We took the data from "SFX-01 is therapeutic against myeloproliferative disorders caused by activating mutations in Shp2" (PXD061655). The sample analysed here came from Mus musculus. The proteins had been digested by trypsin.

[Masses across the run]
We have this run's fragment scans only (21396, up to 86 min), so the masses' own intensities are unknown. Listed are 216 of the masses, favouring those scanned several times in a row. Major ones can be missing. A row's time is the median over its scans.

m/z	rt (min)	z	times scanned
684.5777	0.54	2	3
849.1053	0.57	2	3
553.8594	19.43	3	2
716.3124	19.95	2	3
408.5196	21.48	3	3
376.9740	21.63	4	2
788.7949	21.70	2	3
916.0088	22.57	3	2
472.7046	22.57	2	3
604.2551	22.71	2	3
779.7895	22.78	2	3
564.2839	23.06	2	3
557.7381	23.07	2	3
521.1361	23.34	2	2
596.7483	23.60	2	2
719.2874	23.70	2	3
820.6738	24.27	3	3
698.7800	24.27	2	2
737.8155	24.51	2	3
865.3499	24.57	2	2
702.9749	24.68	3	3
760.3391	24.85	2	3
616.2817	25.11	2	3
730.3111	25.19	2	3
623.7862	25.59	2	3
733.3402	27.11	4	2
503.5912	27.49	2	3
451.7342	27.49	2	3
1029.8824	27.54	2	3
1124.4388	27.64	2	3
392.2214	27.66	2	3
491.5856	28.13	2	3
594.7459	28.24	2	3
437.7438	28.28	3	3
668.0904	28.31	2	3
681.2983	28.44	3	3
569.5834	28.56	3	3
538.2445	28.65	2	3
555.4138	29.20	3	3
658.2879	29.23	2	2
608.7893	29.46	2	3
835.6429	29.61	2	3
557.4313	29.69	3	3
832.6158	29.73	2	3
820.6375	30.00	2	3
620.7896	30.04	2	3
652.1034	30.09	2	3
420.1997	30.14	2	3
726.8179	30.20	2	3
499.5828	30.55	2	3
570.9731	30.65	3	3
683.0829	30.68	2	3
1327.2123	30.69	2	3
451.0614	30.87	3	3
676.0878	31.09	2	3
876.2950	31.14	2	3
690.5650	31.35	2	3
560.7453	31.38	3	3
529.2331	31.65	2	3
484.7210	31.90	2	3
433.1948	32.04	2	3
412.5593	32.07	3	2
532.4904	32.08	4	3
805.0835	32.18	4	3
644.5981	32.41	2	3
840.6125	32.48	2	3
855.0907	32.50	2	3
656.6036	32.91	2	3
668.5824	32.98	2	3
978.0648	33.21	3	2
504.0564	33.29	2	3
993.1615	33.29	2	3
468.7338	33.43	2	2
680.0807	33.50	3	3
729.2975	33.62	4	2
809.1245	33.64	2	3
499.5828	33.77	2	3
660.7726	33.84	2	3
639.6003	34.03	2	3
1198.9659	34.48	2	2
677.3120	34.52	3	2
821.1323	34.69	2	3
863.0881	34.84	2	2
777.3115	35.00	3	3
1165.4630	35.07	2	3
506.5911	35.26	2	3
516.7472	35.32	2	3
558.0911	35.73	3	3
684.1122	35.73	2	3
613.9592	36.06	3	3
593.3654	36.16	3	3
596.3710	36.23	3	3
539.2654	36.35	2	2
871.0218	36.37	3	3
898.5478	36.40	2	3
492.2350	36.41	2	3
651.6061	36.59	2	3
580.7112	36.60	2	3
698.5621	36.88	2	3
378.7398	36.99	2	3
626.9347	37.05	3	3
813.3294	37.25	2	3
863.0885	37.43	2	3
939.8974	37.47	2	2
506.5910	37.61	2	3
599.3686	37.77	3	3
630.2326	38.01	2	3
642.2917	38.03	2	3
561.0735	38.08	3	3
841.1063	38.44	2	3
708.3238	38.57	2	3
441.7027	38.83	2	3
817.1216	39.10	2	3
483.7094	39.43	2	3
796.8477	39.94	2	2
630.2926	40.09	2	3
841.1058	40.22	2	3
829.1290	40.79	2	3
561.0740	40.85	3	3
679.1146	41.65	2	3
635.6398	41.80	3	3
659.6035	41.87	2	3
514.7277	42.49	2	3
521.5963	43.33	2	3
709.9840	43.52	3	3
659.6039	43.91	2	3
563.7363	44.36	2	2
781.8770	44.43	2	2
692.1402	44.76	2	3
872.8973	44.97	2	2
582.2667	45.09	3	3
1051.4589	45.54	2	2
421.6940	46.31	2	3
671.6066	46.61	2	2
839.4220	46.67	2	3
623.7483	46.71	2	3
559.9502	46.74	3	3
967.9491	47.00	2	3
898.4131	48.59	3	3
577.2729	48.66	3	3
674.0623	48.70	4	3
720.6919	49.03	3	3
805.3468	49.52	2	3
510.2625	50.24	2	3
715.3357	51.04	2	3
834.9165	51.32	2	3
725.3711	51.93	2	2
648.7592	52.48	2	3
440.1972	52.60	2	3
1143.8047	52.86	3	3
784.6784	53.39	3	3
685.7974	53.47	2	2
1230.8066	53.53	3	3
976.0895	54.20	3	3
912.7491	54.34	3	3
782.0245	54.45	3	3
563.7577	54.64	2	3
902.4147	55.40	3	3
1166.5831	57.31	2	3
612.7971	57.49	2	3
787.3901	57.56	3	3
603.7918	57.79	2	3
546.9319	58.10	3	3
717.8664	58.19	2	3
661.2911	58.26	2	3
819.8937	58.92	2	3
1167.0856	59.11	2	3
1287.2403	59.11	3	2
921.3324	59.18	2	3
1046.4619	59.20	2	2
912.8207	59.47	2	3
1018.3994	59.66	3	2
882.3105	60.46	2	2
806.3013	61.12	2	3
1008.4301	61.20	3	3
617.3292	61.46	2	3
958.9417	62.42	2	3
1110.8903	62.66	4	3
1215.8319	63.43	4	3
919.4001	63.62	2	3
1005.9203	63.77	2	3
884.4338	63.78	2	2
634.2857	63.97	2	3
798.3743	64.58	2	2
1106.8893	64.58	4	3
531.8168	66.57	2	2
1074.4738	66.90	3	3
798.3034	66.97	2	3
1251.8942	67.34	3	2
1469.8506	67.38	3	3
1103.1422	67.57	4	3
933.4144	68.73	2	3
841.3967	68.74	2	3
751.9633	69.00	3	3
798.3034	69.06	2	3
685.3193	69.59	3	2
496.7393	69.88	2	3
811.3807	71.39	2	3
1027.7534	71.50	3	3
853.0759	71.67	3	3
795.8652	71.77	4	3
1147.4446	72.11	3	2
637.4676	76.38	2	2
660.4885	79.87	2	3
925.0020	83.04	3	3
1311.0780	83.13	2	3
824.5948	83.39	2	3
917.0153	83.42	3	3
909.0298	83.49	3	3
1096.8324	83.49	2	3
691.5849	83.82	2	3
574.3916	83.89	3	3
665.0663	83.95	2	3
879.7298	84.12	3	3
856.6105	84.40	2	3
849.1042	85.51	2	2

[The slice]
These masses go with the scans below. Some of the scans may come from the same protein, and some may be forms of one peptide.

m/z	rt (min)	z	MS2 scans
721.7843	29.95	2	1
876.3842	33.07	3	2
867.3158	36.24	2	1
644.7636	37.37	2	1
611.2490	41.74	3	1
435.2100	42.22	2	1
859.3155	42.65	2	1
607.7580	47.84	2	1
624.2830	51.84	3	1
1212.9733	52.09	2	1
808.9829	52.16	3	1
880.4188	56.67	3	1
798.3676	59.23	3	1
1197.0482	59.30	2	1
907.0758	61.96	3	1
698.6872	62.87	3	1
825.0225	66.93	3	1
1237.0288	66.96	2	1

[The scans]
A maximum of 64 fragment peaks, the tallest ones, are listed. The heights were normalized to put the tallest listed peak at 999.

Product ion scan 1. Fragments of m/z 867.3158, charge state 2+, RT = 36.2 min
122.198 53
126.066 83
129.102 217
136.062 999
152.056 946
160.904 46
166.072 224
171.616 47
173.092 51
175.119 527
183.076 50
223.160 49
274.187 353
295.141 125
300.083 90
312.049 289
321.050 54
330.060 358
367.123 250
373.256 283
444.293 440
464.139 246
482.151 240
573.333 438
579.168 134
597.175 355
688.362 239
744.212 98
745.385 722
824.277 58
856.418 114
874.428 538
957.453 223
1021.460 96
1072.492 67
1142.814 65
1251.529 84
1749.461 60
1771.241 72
Identified fragments: 175.119 is y1; 274.187 is y2; 373.256 is y3; 444.293 is y4; 573.333 is y5; 688.362 is y6; 745.385 is y7; 874.428 is y8; 1021.460 is y9; 1251.529 is y11; 856.418 is y8-H2O; 1072.492 is y10-CH4SO; 183.076 is b2-H2O; 173.092 is a2
ID: EAS(ph)DDDM(ox)EGDEAVVR 0.99
Source protein: U5 small nuclear ribonucleoprotein 200 kDa helicase (Snrnp200, Q6P4T2)

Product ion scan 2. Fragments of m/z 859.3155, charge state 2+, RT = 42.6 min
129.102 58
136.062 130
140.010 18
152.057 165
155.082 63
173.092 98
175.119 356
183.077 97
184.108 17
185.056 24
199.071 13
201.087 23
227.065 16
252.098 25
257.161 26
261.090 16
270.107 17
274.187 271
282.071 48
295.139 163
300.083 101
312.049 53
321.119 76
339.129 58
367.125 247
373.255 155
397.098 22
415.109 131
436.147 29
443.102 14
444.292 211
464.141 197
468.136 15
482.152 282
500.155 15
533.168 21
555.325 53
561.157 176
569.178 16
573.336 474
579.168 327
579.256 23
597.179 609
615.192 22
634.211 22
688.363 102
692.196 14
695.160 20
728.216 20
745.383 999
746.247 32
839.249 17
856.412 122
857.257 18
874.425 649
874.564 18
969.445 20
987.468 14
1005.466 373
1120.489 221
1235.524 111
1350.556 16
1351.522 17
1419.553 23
Against scan 1, this peptide measures about 16.00 Da lighter. Recurring here: that scan's y1, y2, y3, y4, y5, y6, y7 and y8. Moved by the same mass: scan 1's y9 to 1005.466, y11 to 1235.524.
Identified fragments: 175.119 is y1; 274.187 is y2; 373.255 is y3; 444.292 is y4; 573.336 is y5; 688.363 is y6; 745.383 is y7; 874.425 is y8; 1005.466 is y9; 1120.489 is y10; 1235.524 is y11; 1350.556 is y12; 201.087 is b2; 257.161 is y2-NH3; 555.325 is y5-H2O; 856.412 is y8-H2O; 183.077 is b2-H2O; 270.107 is b3-H3PO4; 615.192 is b6-H3PO4; 695.160 is b6-H2O; 173.092 is a2; 261.090 is internal ME
ID: EAS(ph)DDDMEGDEAVVR 0.99
Source protein: U5 small nuclear ribonucleoprotein 200 kDa helicase (Snrnp200, Q6P4T2)

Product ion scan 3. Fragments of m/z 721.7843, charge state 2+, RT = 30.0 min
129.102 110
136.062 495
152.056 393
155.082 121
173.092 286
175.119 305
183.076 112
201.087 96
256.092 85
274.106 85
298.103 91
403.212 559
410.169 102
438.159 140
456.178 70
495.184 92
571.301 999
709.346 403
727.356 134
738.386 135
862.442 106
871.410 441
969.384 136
Identified fragments: 175.119 is y1; 403.212 is y3; 571.301 is y5; 969.384 is y9; 201.087 is b2; 727.356 is y7-H3PO4; 871.410 is y9-H3PO4; 183.076 is b2-H2O; 298.103 is b3-H2O; 173.092 is a2
ID: EADGTGSSS(ph)PAPMR 0.65; EADGTGSS(ph)SPAPMR 0.20
Positional isomers that this scan does not fully resolve.
Source protein: Coiled-coil domain-containing protein 88B (Ccdc88b, Q4QRL3)

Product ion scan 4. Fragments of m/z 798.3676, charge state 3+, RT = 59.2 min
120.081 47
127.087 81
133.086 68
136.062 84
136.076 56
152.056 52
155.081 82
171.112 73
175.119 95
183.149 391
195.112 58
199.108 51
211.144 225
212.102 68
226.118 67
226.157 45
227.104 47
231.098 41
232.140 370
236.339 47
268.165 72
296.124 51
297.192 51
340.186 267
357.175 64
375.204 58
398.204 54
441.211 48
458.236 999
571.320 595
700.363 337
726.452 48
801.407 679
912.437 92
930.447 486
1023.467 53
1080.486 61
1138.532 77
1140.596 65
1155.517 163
Identified fragments: 175.119 is y1; 232.140 is y2; 458.236 is y4; 571.320 is y5; 700.363 is y6; 801.407 is y7; 930.447 is y8; 1140.596 is y10; 171.112 is b2; 357.175 is b4; 441.211 is y4-NH3; 912.437 is y8-H2O; 1155.517 is b14-H3PO4; 127.087 is internal GP-CO; 155.081 is internal GP; 183.149 is internal PL-CO; 199.108 is internal PE-CO; 211.144 is internal PL; 212.102 is internal GGP; 227.104 is internal PE; 231.098 is internal TE; 268.165 is internal GPL; 340.186 is internal PLE
ID: LGADGAGSTES(ph)LGGPLETELPEGR 0.55; LGADGAGS(ph)TESLGGPLETELPEGR 0.25; LGADGAGST(ph)ESLGGPLETELPEGR 0.10
Positional isomers that this scan does not fully resolve.
Source protein: Coiled-coil domain-containing protein 88B (Ccdc88b, Q4QRL3)

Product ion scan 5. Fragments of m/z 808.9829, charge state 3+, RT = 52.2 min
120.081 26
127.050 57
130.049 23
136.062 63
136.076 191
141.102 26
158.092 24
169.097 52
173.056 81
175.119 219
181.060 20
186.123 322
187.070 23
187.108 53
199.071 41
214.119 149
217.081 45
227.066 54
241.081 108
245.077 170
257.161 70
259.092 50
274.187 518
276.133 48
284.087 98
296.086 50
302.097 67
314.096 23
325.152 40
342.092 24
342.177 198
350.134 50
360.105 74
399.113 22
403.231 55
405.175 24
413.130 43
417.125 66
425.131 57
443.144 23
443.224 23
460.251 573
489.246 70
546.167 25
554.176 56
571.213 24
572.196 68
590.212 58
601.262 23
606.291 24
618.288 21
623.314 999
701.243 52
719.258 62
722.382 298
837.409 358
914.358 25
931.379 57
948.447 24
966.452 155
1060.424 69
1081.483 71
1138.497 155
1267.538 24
Identified fragments: 175.119 is y1; 274.187 is y2; 403.231 is y3; 460.251 is y4; 623.314 is y5; 722.382 is y6; 837.409 is y7; 966.452 is y8; 1081.483 is y9; 1138.497 is y10; 1267.538 is y11; 214.119 is b2; 342.177 is b3; 489.246 is b4; 618.288 is b5; 158.092 is y1-NH3; 257.161 is y2-NH3; 443.224 is y4-NH3; 606.291 is y5-NH3; 948.447 is y8-H2O; 325.152 is b3-NH3; 601.262 is b5-NH3; 931.379 is b8-H3PO4; 1060.424 is b9-H3PO4; 186.123 is a2; 173.056 is internal GD; 187.070 is internal EG; 217.081 is internal DE-CO; 227.066 is internal DE-H2O; 241.081 is internal EE-H2O; 245.077 is internal DE; 259.092 is internal EE; 276.133 is internal QF; 284.087 is internal EGD-H2O; 302.097 is internal EGD; 342.092 is internal DED-H2O; 350.134 is internal YGE; 360.105 is internal DED; 405.175 is internal QFE; 417.125 is internal GDED; 120.081 is imm. F; 136.076 is imm. Y
ID: NVQFES(ph)DEEEGDEDVYGEVR 0.99
Source protein: U5 small nuclear ribonucleoprotein 200 kDa helicase (Snrnp200, Q6P4T2)

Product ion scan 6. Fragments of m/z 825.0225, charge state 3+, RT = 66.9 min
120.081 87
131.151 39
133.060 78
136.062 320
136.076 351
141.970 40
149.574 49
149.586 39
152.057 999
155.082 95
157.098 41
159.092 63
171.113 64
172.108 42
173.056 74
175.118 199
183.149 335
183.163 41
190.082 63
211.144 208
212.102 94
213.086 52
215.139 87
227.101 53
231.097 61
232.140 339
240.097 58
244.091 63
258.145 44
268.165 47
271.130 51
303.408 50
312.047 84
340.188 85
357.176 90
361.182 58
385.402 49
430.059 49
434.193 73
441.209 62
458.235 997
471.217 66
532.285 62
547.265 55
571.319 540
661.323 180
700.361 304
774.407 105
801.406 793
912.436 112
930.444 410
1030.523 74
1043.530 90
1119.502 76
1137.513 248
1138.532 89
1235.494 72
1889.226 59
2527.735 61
Identified fragments: 175.118 is y1; 232.140 is y2; 361.182 is y3; 458.235 is y4; 571.319 is y5; 700.361 is y6; 801.406 is y7; 930.444 is y8; 1043.530 is y9; 171.113 is b2; 357.176 is b4; 441.209 is y4-NH3; 912.436 is y8-H2O; 1235.494 is b14-H3PO4; 155.082 is internal GP; 173.056 is internal DG; 183.149 is internal PL-CO; 211.144 is internal PL; 212.102 is internal GGP; 213.086 is internal TE-H2O; 227.101 is internal PE; 231.097 is internal TE; 244.091 is internal GAD; 268.165 is internal GPL; 340.188 is internal PLE
ID: LGADGAGS(ph)TES(ph)LGGPLETELPEGR 0.65; LGADGAGST(ph)ES(ph)LGGPLETELPEGR 0.20; LGADGAGS(ph)T(ph)ESLGGPLETELPEGR 0.10
Positional isomers that this scan does not fully resolve.
Source protein: Coiled-coil domain-containing protein 88B (Ccdc88b, Q4QRL3)

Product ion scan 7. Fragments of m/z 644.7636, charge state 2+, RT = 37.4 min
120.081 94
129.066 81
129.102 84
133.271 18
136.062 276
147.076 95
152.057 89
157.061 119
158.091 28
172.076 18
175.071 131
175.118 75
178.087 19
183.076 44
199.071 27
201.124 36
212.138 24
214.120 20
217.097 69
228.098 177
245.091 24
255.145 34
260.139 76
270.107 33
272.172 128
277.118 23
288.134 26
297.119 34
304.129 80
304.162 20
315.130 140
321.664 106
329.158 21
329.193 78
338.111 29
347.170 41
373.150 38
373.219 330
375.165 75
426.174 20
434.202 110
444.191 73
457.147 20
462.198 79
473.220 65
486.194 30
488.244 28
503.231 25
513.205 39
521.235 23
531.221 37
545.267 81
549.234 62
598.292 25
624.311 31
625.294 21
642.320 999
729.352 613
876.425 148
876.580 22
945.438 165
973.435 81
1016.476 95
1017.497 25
Identified fragments: 175.118 is y1; 272.172 is y2; 373.219 is y3; 488.244 is y4; 545.267 is y5; 642.320 is y6; 321.664 is y6²⁺; 729.352 is y7; 876.425 is y8; 175.071 is b2; 158.091 is y1-NH3; 255.145 is y2-NH3; 624.311 is y6-H2O; 625.294 is y6-NH3; 945.438 is y9-H3PO4; 473.220 is y9-H3PO4²⁺; 513.205 is y9-H2O²⁺; 1016.476 is y10-H3PO4; 157.061 is b2-H2O; 228.098 is b3-H2O; 315.130 is b4-H3PO4; 462.198 is b5-H3PO4; 549.234 is b6-H3PO4; 147.076 is a2; 270.107 is internal PGD; 120.081 is imm. F
ID: SSAS(ph)FSPGDTPR 0.99
Source protein: Coiled-coil domain-containing protein 88B (Ccdc88b, Q4QRL3)

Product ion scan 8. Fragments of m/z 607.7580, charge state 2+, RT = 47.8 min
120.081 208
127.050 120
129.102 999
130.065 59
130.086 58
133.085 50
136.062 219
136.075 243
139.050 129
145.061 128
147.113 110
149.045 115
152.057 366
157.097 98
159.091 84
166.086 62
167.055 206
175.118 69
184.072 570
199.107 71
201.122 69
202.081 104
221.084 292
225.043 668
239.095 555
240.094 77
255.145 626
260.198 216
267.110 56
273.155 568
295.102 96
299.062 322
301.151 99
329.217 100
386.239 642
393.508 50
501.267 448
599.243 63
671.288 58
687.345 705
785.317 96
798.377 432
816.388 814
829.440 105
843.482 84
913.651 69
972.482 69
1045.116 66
Identified fragments: 147.113 is y1; 260.198 is y2; 599.243 is y5; 785.317 is y6; 145.061 is b2; 202.081 is b3; 301.151 is b4; 129.102 is y1-H2O; 130.086 is y1-NH3; 329.217 is y3-H3PO4; 386.239 is y4-H3PO4; 501.267 is y5-H3PO4; 687.345 is y6-H3PO4; 816.388 is y7-H3PO4; 972.482 is y9-H3PO4; 127.050 is b2-H2O; 184.072 is b3-H2O; 273.155 is a4; 159.091 is imm. W
ID: GSGVEWDGS(ph)IK 0.99
Source protein: Coiled-coil domain-containing protein 88B (Ccdc88b, Q4QRL3)

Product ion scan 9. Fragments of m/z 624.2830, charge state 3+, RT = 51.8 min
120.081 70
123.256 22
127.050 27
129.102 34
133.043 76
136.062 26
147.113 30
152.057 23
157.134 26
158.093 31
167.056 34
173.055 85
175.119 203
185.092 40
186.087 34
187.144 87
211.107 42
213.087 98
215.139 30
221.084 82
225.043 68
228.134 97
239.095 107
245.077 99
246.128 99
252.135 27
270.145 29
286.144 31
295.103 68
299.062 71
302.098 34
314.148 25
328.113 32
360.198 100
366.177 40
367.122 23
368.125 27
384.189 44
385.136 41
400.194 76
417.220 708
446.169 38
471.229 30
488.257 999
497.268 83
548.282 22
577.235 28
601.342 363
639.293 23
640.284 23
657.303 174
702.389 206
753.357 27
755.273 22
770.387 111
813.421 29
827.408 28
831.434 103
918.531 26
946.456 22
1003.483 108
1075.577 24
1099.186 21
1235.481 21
Identified fragments: 175.119 is y1; 360.198 is y3; 417.220 is y4; 488.257 is y5; 601.342 is y6; 702.389 is y7; 831.434 is y8; 946.456 is y9; 1003.483 is y10; 228.134 is b2; 755.273 is b6; 158.093 is y1-NH3; 400.194 is y4-NH3; 471.229 is y5-NH3; 813.421 is y8-H2O; 211.107 is b2-NH3; 384.189 is b4-H3PO4; 497.268 is b5-H3PO4; 577.235 is b5-H2O; 657.303 is b6-H3PO4; 770.387 is b7-H3PO4; 827.408 is b8-H3PO4; 173.055 is internal GD; 186.087 is internal GQ; 187.144 is internal TL-CO; 215.139 is internal TL; 245.077 is internal DE; 302.098 is internal GDE; 314.148 is internal AGGQ; 368.125 is internal S(ph)SL; 446.169 is internal C(cam)LGD; 133.043 is imm. C(cam)
ID: VQS(ph)SLC(cam)LGDETLAGGQR 0.65; VQSS(ph)LC(cam)LGDETLAGGQR 0.35
Positional isomers that this scan does not fully resolve.
Source protein: Coiled-coil domain-containing protein 88B (Ccdc88b, Q4QRL3)

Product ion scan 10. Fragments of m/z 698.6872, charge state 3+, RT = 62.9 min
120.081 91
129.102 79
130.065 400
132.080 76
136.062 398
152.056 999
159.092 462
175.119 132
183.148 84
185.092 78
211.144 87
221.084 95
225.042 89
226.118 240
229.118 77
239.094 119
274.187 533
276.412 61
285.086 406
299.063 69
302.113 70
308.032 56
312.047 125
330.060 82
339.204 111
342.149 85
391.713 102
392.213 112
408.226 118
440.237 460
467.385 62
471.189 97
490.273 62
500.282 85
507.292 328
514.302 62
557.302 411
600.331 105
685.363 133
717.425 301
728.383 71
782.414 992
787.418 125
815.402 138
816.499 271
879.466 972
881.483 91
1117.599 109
Identified fragments: 175.119 is y1; 274.187 is y2; 500.282 is y4; 557.302 is y5; 685.363 is y6; 782.414 is y7; 391.713 is y7²⁺; 879.466 is y8; 440.237 is y8²⁺; 815.402 is b7; 507.292 is b5-H3PO4; 717.425 is b7-H3PO4; 816.499 is b8-H3PO4; 1117.599 is b10-H3PO4; 183.148 is internal PL-CO; 211.144 is internal PL; 226.118 is internal PQ; 229.118 is internal EV; 302.113 is internal WD; 339.204 is internal PLQ; 159.092 is imm. W
ID: VPLQS(ph)PIVWDPPQGPEVR 0.99
Source protein: Coiled-coil domain-containing protein 88B (Ccdc88b, Q4QRL3)

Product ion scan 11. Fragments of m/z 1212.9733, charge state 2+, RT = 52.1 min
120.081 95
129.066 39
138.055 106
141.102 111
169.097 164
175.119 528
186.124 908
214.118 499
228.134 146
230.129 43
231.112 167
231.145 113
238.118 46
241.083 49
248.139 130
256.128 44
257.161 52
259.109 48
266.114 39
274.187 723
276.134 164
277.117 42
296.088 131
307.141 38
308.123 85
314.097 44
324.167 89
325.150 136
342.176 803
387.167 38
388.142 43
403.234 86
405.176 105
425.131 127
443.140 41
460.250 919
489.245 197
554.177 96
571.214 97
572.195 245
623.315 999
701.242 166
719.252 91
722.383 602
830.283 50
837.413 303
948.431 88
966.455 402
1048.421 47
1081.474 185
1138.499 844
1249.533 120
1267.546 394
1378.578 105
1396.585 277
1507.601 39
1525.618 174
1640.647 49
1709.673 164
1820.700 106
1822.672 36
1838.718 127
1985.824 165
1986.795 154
Same neutral mass as scan 5, in a different charge state and at about the same time. The peaks in common include that scan's y4, y5, y6, y7, y8, y9, y10 and y11.
Identified fragments: 175.119 is y1; 274.187 is y2; 460.250 is y4; 623.315 is y5; 722.383 is y6; 837.413 is y7; 966.455 is y8; 1081.474 is y9; 1138.499 is y10; 1267.546 is y11; 1396.585 is y12; 1525.618 is y13; 1640.647 is y14; 214.118 is b2; 342.176 is b3; 489.245 is b4; 257.161 is y2-NH3; 1249.533 is y11-H2O; 1378.578 is y12-H2O; 1709.673 is y15-H3PO4; 1838.718 is y16-H3PO4; 324.167 is b3-H2O; 325.150 is b3-NH3; 186.124 is a2; 228.134 is internal VQ; 248.139 is internal QF-CO; 259.109 is internal FE-H2O; 276.134 is internal QF; 277.117 is internal FE; 387.167 is internal QFE-H2O; 405.176 is internal QFE; 120.081 is imm. F
ID: NVQFES(ph)DEEEGDEDVYGEVR 0.99
Source protein: U5 small nuclear ribonucleoprotein 200 kDa helicase (Snrnp200, Q6P4T2)

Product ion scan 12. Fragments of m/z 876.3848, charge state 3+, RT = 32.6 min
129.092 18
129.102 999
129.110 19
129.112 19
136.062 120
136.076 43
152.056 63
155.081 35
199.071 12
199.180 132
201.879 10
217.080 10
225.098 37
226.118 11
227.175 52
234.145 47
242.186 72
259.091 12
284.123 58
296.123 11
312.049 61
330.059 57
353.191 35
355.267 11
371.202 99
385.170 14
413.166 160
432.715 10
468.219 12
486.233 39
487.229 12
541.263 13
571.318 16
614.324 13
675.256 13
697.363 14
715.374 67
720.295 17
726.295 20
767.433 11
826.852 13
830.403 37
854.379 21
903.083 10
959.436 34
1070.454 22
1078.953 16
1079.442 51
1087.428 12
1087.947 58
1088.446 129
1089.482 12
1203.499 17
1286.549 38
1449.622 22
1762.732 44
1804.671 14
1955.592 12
Identified fragments: 234.145 is y2; 371.202 is y3; 486.233 is y4; 614.324 is y5; 715.374 is y6; 830.403 is y7; 959.436 is y8; 1203.499 is y10; 227.175 is b2; 355.267 is b3; 767.433 is b7; 129.102 is y1-H2O; 353.191 is y3-H2O; 468.219 is y4-H2O; 697.363 is y6-H2O; 1070.454 is y9-H2O; 1286.549 is y11-H3PO4; 1449.622 is y12-H3PO4; 1762.732 is y15-H3PO4; 1087.947 is y19-H3PO4²⁺; 199.180 is a2; 284.123 is internal PGE; 413.166 is internal PGEE; 136.076 is imm. Y; 1088.446 is y19-H3PO4²⁺ 13C
ID: LLKPGEEPSEYT(ph)DEEDTKDHSK 0.65; LLKPGEEPS(ph)EYTDEEDTKDHSK 0.35
Positional isomers that this scan does not fully resolve.
Source protein: Membrane-associated progesterone receptor component 2 (Pgrmc2, Q80UU9)

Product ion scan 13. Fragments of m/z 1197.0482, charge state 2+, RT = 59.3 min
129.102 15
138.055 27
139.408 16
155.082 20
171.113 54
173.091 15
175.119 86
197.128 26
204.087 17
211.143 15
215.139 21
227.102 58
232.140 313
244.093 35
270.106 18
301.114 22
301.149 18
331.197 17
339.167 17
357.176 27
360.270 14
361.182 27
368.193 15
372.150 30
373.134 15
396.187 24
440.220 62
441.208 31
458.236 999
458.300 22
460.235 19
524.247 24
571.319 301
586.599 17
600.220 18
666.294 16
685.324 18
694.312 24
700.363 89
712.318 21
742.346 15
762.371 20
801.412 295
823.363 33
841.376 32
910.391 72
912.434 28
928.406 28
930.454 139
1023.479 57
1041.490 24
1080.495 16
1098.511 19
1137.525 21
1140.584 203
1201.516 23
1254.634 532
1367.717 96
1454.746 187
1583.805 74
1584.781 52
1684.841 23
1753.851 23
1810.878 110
Identified fragments: 175.119 is y1; 232.140 is y2; 361.182 is y3; 458.236 is y4; 571.319 is y5; 700.363 is y6; 801.412 is y7; 930.454 is y8; 1140.584 is y10; 1254.634 is y12; 1367.717 is y13; 1454.746 is y14; 1583.805 is y15; 1684.841 is y16; 171.113 is b2; 357.176 is b4; 441.208 is y4-NH3; 912.434 is y8-H2O; 1753.851 is y17-H3PO4; 1810.878 is y18-H3PO4; 339.167 is b4-H2O; 396.187 is b5-H2O; 524.247 is b7-H2O; 841.376 is b10-H3PO4; 928.406 is b11-H3PO4; 1041.490 is b12-H3PO4; 1098.511 is b13-H3PO4; 155.082 is internal GP; 211.143 is internal PL; 227.102 is internal PE; 244.093 is internal GAD; 301.114 is internal GADG
ID: LGADGAGS(ph)TESLGGPLETELPEGR 0.98
Source protein: Coiled-coil domain-containing protein 88B (Ccdc88b, Q4QRL3)

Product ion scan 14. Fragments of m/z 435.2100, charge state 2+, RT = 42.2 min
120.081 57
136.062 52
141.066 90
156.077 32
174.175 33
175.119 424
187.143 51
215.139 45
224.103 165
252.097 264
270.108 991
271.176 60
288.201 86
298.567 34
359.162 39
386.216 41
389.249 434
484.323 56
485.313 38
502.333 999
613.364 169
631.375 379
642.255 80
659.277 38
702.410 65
Identified fragments: 175.119 is y1; 288.201 is y2; 389.249 is y3; 502.333 is y4; 631.375 is y5; 702.410 is y6; 271.176 is y2-NH3; 484.323 is y4-H2O; 613.364 is y5-H2O; 141.066 is b2-H3PO4; 270.108 is b3-H3PO4; 386.216 is precursor-H3PO4²⁺; 187.143 is internal LT-CO; 215.139 is internal LT
ID: S(ph)AELTLR 0.99
Source protein: Coiled-coil domain-containing protein 88B (Ccdc88b, Q4QRL3)

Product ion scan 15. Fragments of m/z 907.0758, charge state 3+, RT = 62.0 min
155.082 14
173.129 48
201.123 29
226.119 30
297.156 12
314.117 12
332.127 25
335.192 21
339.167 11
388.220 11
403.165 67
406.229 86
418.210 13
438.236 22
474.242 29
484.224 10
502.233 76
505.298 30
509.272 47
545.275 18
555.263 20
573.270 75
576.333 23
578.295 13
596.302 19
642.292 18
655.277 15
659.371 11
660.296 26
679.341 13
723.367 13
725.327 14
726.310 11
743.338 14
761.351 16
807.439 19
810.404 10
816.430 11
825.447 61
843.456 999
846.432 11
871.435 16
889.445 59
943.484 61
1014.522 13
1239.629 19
Identified fragments: 846.432 is y7; 943.484 is y8; 1014.522 is y9; 1239.629 is y12; 201.123 is b2; 173.129 is a2
ID: SLEPPPGS(ph)PGEAS(ph)LPGAAPSLQDEVR selected as M+1 0.50
Source protein: Coiled-coil domain-containing protein 88B (Ccdc88b, Q4QRL3), if the peptide is right

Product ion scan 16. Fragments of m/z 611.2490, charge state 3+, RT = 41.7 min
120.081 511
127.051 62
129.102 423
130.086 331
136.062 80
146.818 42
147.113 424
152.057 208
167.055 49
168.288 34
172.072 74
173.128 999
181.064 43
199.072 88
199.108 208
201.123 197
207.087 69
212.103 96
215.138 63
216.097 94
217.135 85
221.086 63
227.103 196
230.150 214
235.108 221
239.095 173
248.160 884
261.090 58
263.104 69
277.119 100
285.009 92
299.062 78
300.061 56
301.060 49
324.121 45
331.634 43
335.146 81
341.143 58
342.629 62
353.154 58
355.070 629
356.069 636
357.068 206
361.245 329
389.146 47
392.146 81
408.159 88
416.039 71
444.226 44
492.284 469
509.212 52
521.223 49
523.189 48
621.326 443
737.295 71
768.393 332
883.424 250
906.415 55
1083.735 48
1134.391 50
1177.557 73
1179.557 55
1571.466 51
Identified fragments: 147.113 is y1; 248.160 is y2; 361.245 is y3; 492.284 is y4; 621.326 is y5; 768.393 is y6; 883.424 is y7; 216.097 is b2; 353.154 is b3; 129.102 is y1-H2O; 130.086 is y1-NH3; 230.150 is y2-H2O; 199.072 is b2-NH3; 335.146 is b3-H2O; 509.212 is b5-H3PO4; 737.295 is b8-H3PO4; 172.072 is internal GN; 215.138 is internal IT; 235.108 is internal DF-CO; 261.090 is internal EM; 263.104 is internal DF; 277.119 is internal FE; 392.146 is internal DFE; 408.159 is internal FEM; 523.189 is internal DFEM; 120.081 is imm. F
ID: SQHSS(ph)GNGNDFEMITK 0.50; SQHS(ph)SGNGNDFEMITK 0.45
Positional isomers that this scan does not fully resolve.
Source protein: Translocation protein SEC62 (Sec62, Q8BU14)

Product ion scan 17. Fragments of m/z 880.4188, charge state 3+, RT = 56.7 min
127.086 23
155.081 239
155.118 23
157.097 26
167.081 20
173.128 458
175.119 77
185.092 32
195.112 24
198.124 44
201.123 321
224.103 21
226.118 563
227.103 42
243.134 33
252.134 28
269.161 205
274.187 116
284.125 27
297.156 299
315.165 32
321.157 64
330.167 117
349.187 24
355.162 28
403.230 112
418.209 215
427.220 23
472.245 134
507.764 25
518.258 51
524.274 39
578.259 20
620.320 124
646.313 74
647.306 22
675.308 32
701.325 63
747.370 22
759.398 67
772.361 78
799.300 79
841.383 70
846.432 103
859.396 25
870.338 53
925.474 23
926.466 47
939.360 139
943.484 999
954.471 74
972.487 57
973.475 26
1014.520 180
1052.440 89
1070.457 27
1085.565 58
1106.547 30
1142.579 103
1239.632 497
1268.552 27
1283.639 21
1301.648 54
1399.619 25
Identified fragments: 175.119 is y1; 274.187 is y2; 403.230 is y3; 518.258 is y4; 646.313 is y5; 759.398 is y6; 846.432 is y7; 943.484 is y8; 472.245 is y8²⁺; 1014.520 is y9; 507.764 is y9²⁺; 1085.565 is y10; 1142.579 is y11; 1239.632 is y12; 620.320 is y12²⁺; 201.123 is b2; 330.167 is b3; 427.220 is b4; 524.274 is b5; 1399.619 is b14; 925.474 is y8-H2O; 926.466 is y8-NH3; 747.370 is b8-H3PO4; 1301.648 is b14-H3PO4; 173.128 is a2; 127.086 is internal PG-CO; 155.081 is internal PG; 157.097 is internal PS-CO; 167.081 is internal PS-H2O; 185.092 is internal PS; 195.112 is internal PP; 226.118 is internal PGA; 227.103 is internal EP; 243.134 is internal LE; 252.134 is internal PPG; 284.125 is internal PGE; 297.156 is internal PGAA; 349.187 is internal PPPG; 355.162 is internal PGEA
ID: SLEPPPGS(ph)PGEASLPGAAPSLQDEVR selected as M+1 0.75; SLEPPPGSPGEAS(ph)LPGAAPSLQDEVR selected as M+1 0.20
Positional isomers that this scan does not fully resolve.
Source protein: Coiled-coil domain-containing protein 88B (Ccdc88b, Q4QRL3)

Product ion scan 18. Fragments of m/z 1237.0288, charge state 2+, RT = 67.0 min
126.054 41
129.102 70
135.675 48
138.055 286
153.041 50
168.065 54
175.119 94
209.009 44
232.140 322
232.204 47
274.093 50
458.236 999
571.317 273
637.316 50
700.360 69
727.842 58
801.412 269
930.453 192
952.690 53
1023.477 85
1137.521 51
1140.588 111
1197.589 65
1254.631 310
Against scan 13, the neutral mass is about 79.96 Da heavier. Shared peaks include that scan's y2, y4, y5, y6, y7, y8, y10 and y12.
Identified fragments: 175.119 is y1; 232.140 is y2; 458.236 is y4; 571.317 is y5; 700.360 is y6; 801.412 is y7; 930.453 is y8; 1140.588 is y10; 1254.631 is y12
ID: LGADGAGS(ph)TES(ph)LGGPLETELPEGR 0.50; LGADGAGST(ph)ES(ph)LGGPLETELPEGR 0.20; LGADGAGS(ph)T(ph)ESLGGPLETELPEGR 0.20
Positional isomers that this scan does not fully resolve.
Source protein: Coiled-coil domain-containing protein 88B (Ccdc88b, Q4QRL3)

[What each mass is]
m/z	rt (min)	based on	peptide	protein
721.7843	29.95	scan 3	EADGTGSSS(ph)PAPMR (site uncertain)	Ccdc88b
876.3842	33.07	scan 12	LLKPGEEPSEYT(ph)DEEDTKDHSK (site uncertain)	Pgrmc2
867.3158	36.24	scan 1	EAS(ph)DDDM(ox)EGDEAVVR	Snrnp200
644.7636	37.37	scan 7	SSAS(ph)FSPGDTPR	Ccdc88b
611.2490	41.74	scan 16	SQHSS(ph)GNGNDFEMITK (site uncertain)	Sec62
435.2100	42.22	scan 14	S(ph)AELTLR	Ccdc88b
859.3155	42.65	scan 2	EAS(ph)DDDMEGDEAVVR	Snrnp200
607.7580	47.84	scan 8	GSGVEWDGS(ph)IK	Ccdc88b
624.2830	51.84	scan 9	VQS(ph)SLC(cam)LGDETLAGGQR (site uncertain)	Ccdc88b
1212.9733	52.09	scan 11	NVQFES(ph)DEEEGDEDVYGEVR	Snrnp200
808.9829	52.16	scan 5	NVQFES(ph)DEEEGDEDVYGEVR	Snrnp200
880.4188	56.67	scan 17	SLEPPPGS(ph)PGEASLPGAAPSLQDEVR selected as M+1 (site uncertain)	Ccdc88b
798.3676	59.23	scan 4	LGADGAGSTES(ph)LGGPLETELPEGR (site uncertain)	Ccdc88b
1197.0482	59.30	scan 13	LGADGAGS(ph)TESLGGPLETELPEGR	Ccdc88b
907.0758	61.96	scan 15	SLEPPPGS(ph)PGEAS(ph)LPGAAPSLQDEVR selected as M+1 (uncertain)	Ccdc88b, if the peptide is right
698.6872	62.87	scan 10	VPLQS(ph)PIVWDPPQGPEVR	Ccdc88b
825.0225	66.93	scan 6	LGADGAGS(ph)TES(ph)LGGPLETELPEGR (site uncertain)	Ccdc88b
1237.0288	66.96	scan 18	LGADGAGS(ph)TES(ph)LGGPLETELPEGR (site uncertain)	Ccdc88b

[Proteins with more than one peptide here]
- Scans 1, 2, 5 and 11: 2 peptides of U5 small nuclear ribonucleoprotein 200 kDa helicase (Snrnp200, Q6P4T2). These scans cover residues 202-221 and 223-237 of its 2136 residues.
- Scans 3, 4, 6, 7, 8, 9, 10, 13, 14, 17 and 18: 8 peptides of Coiled-coil domain-containing protein 88B (Ccdc88b, Q4QRL3). These scans cover residues 434-459, 601-618, 656-662, 1343-1380, 1382-1398, 1410-1421 and 1441-1451 of its 1481 residues. Scan 15 may belong here too.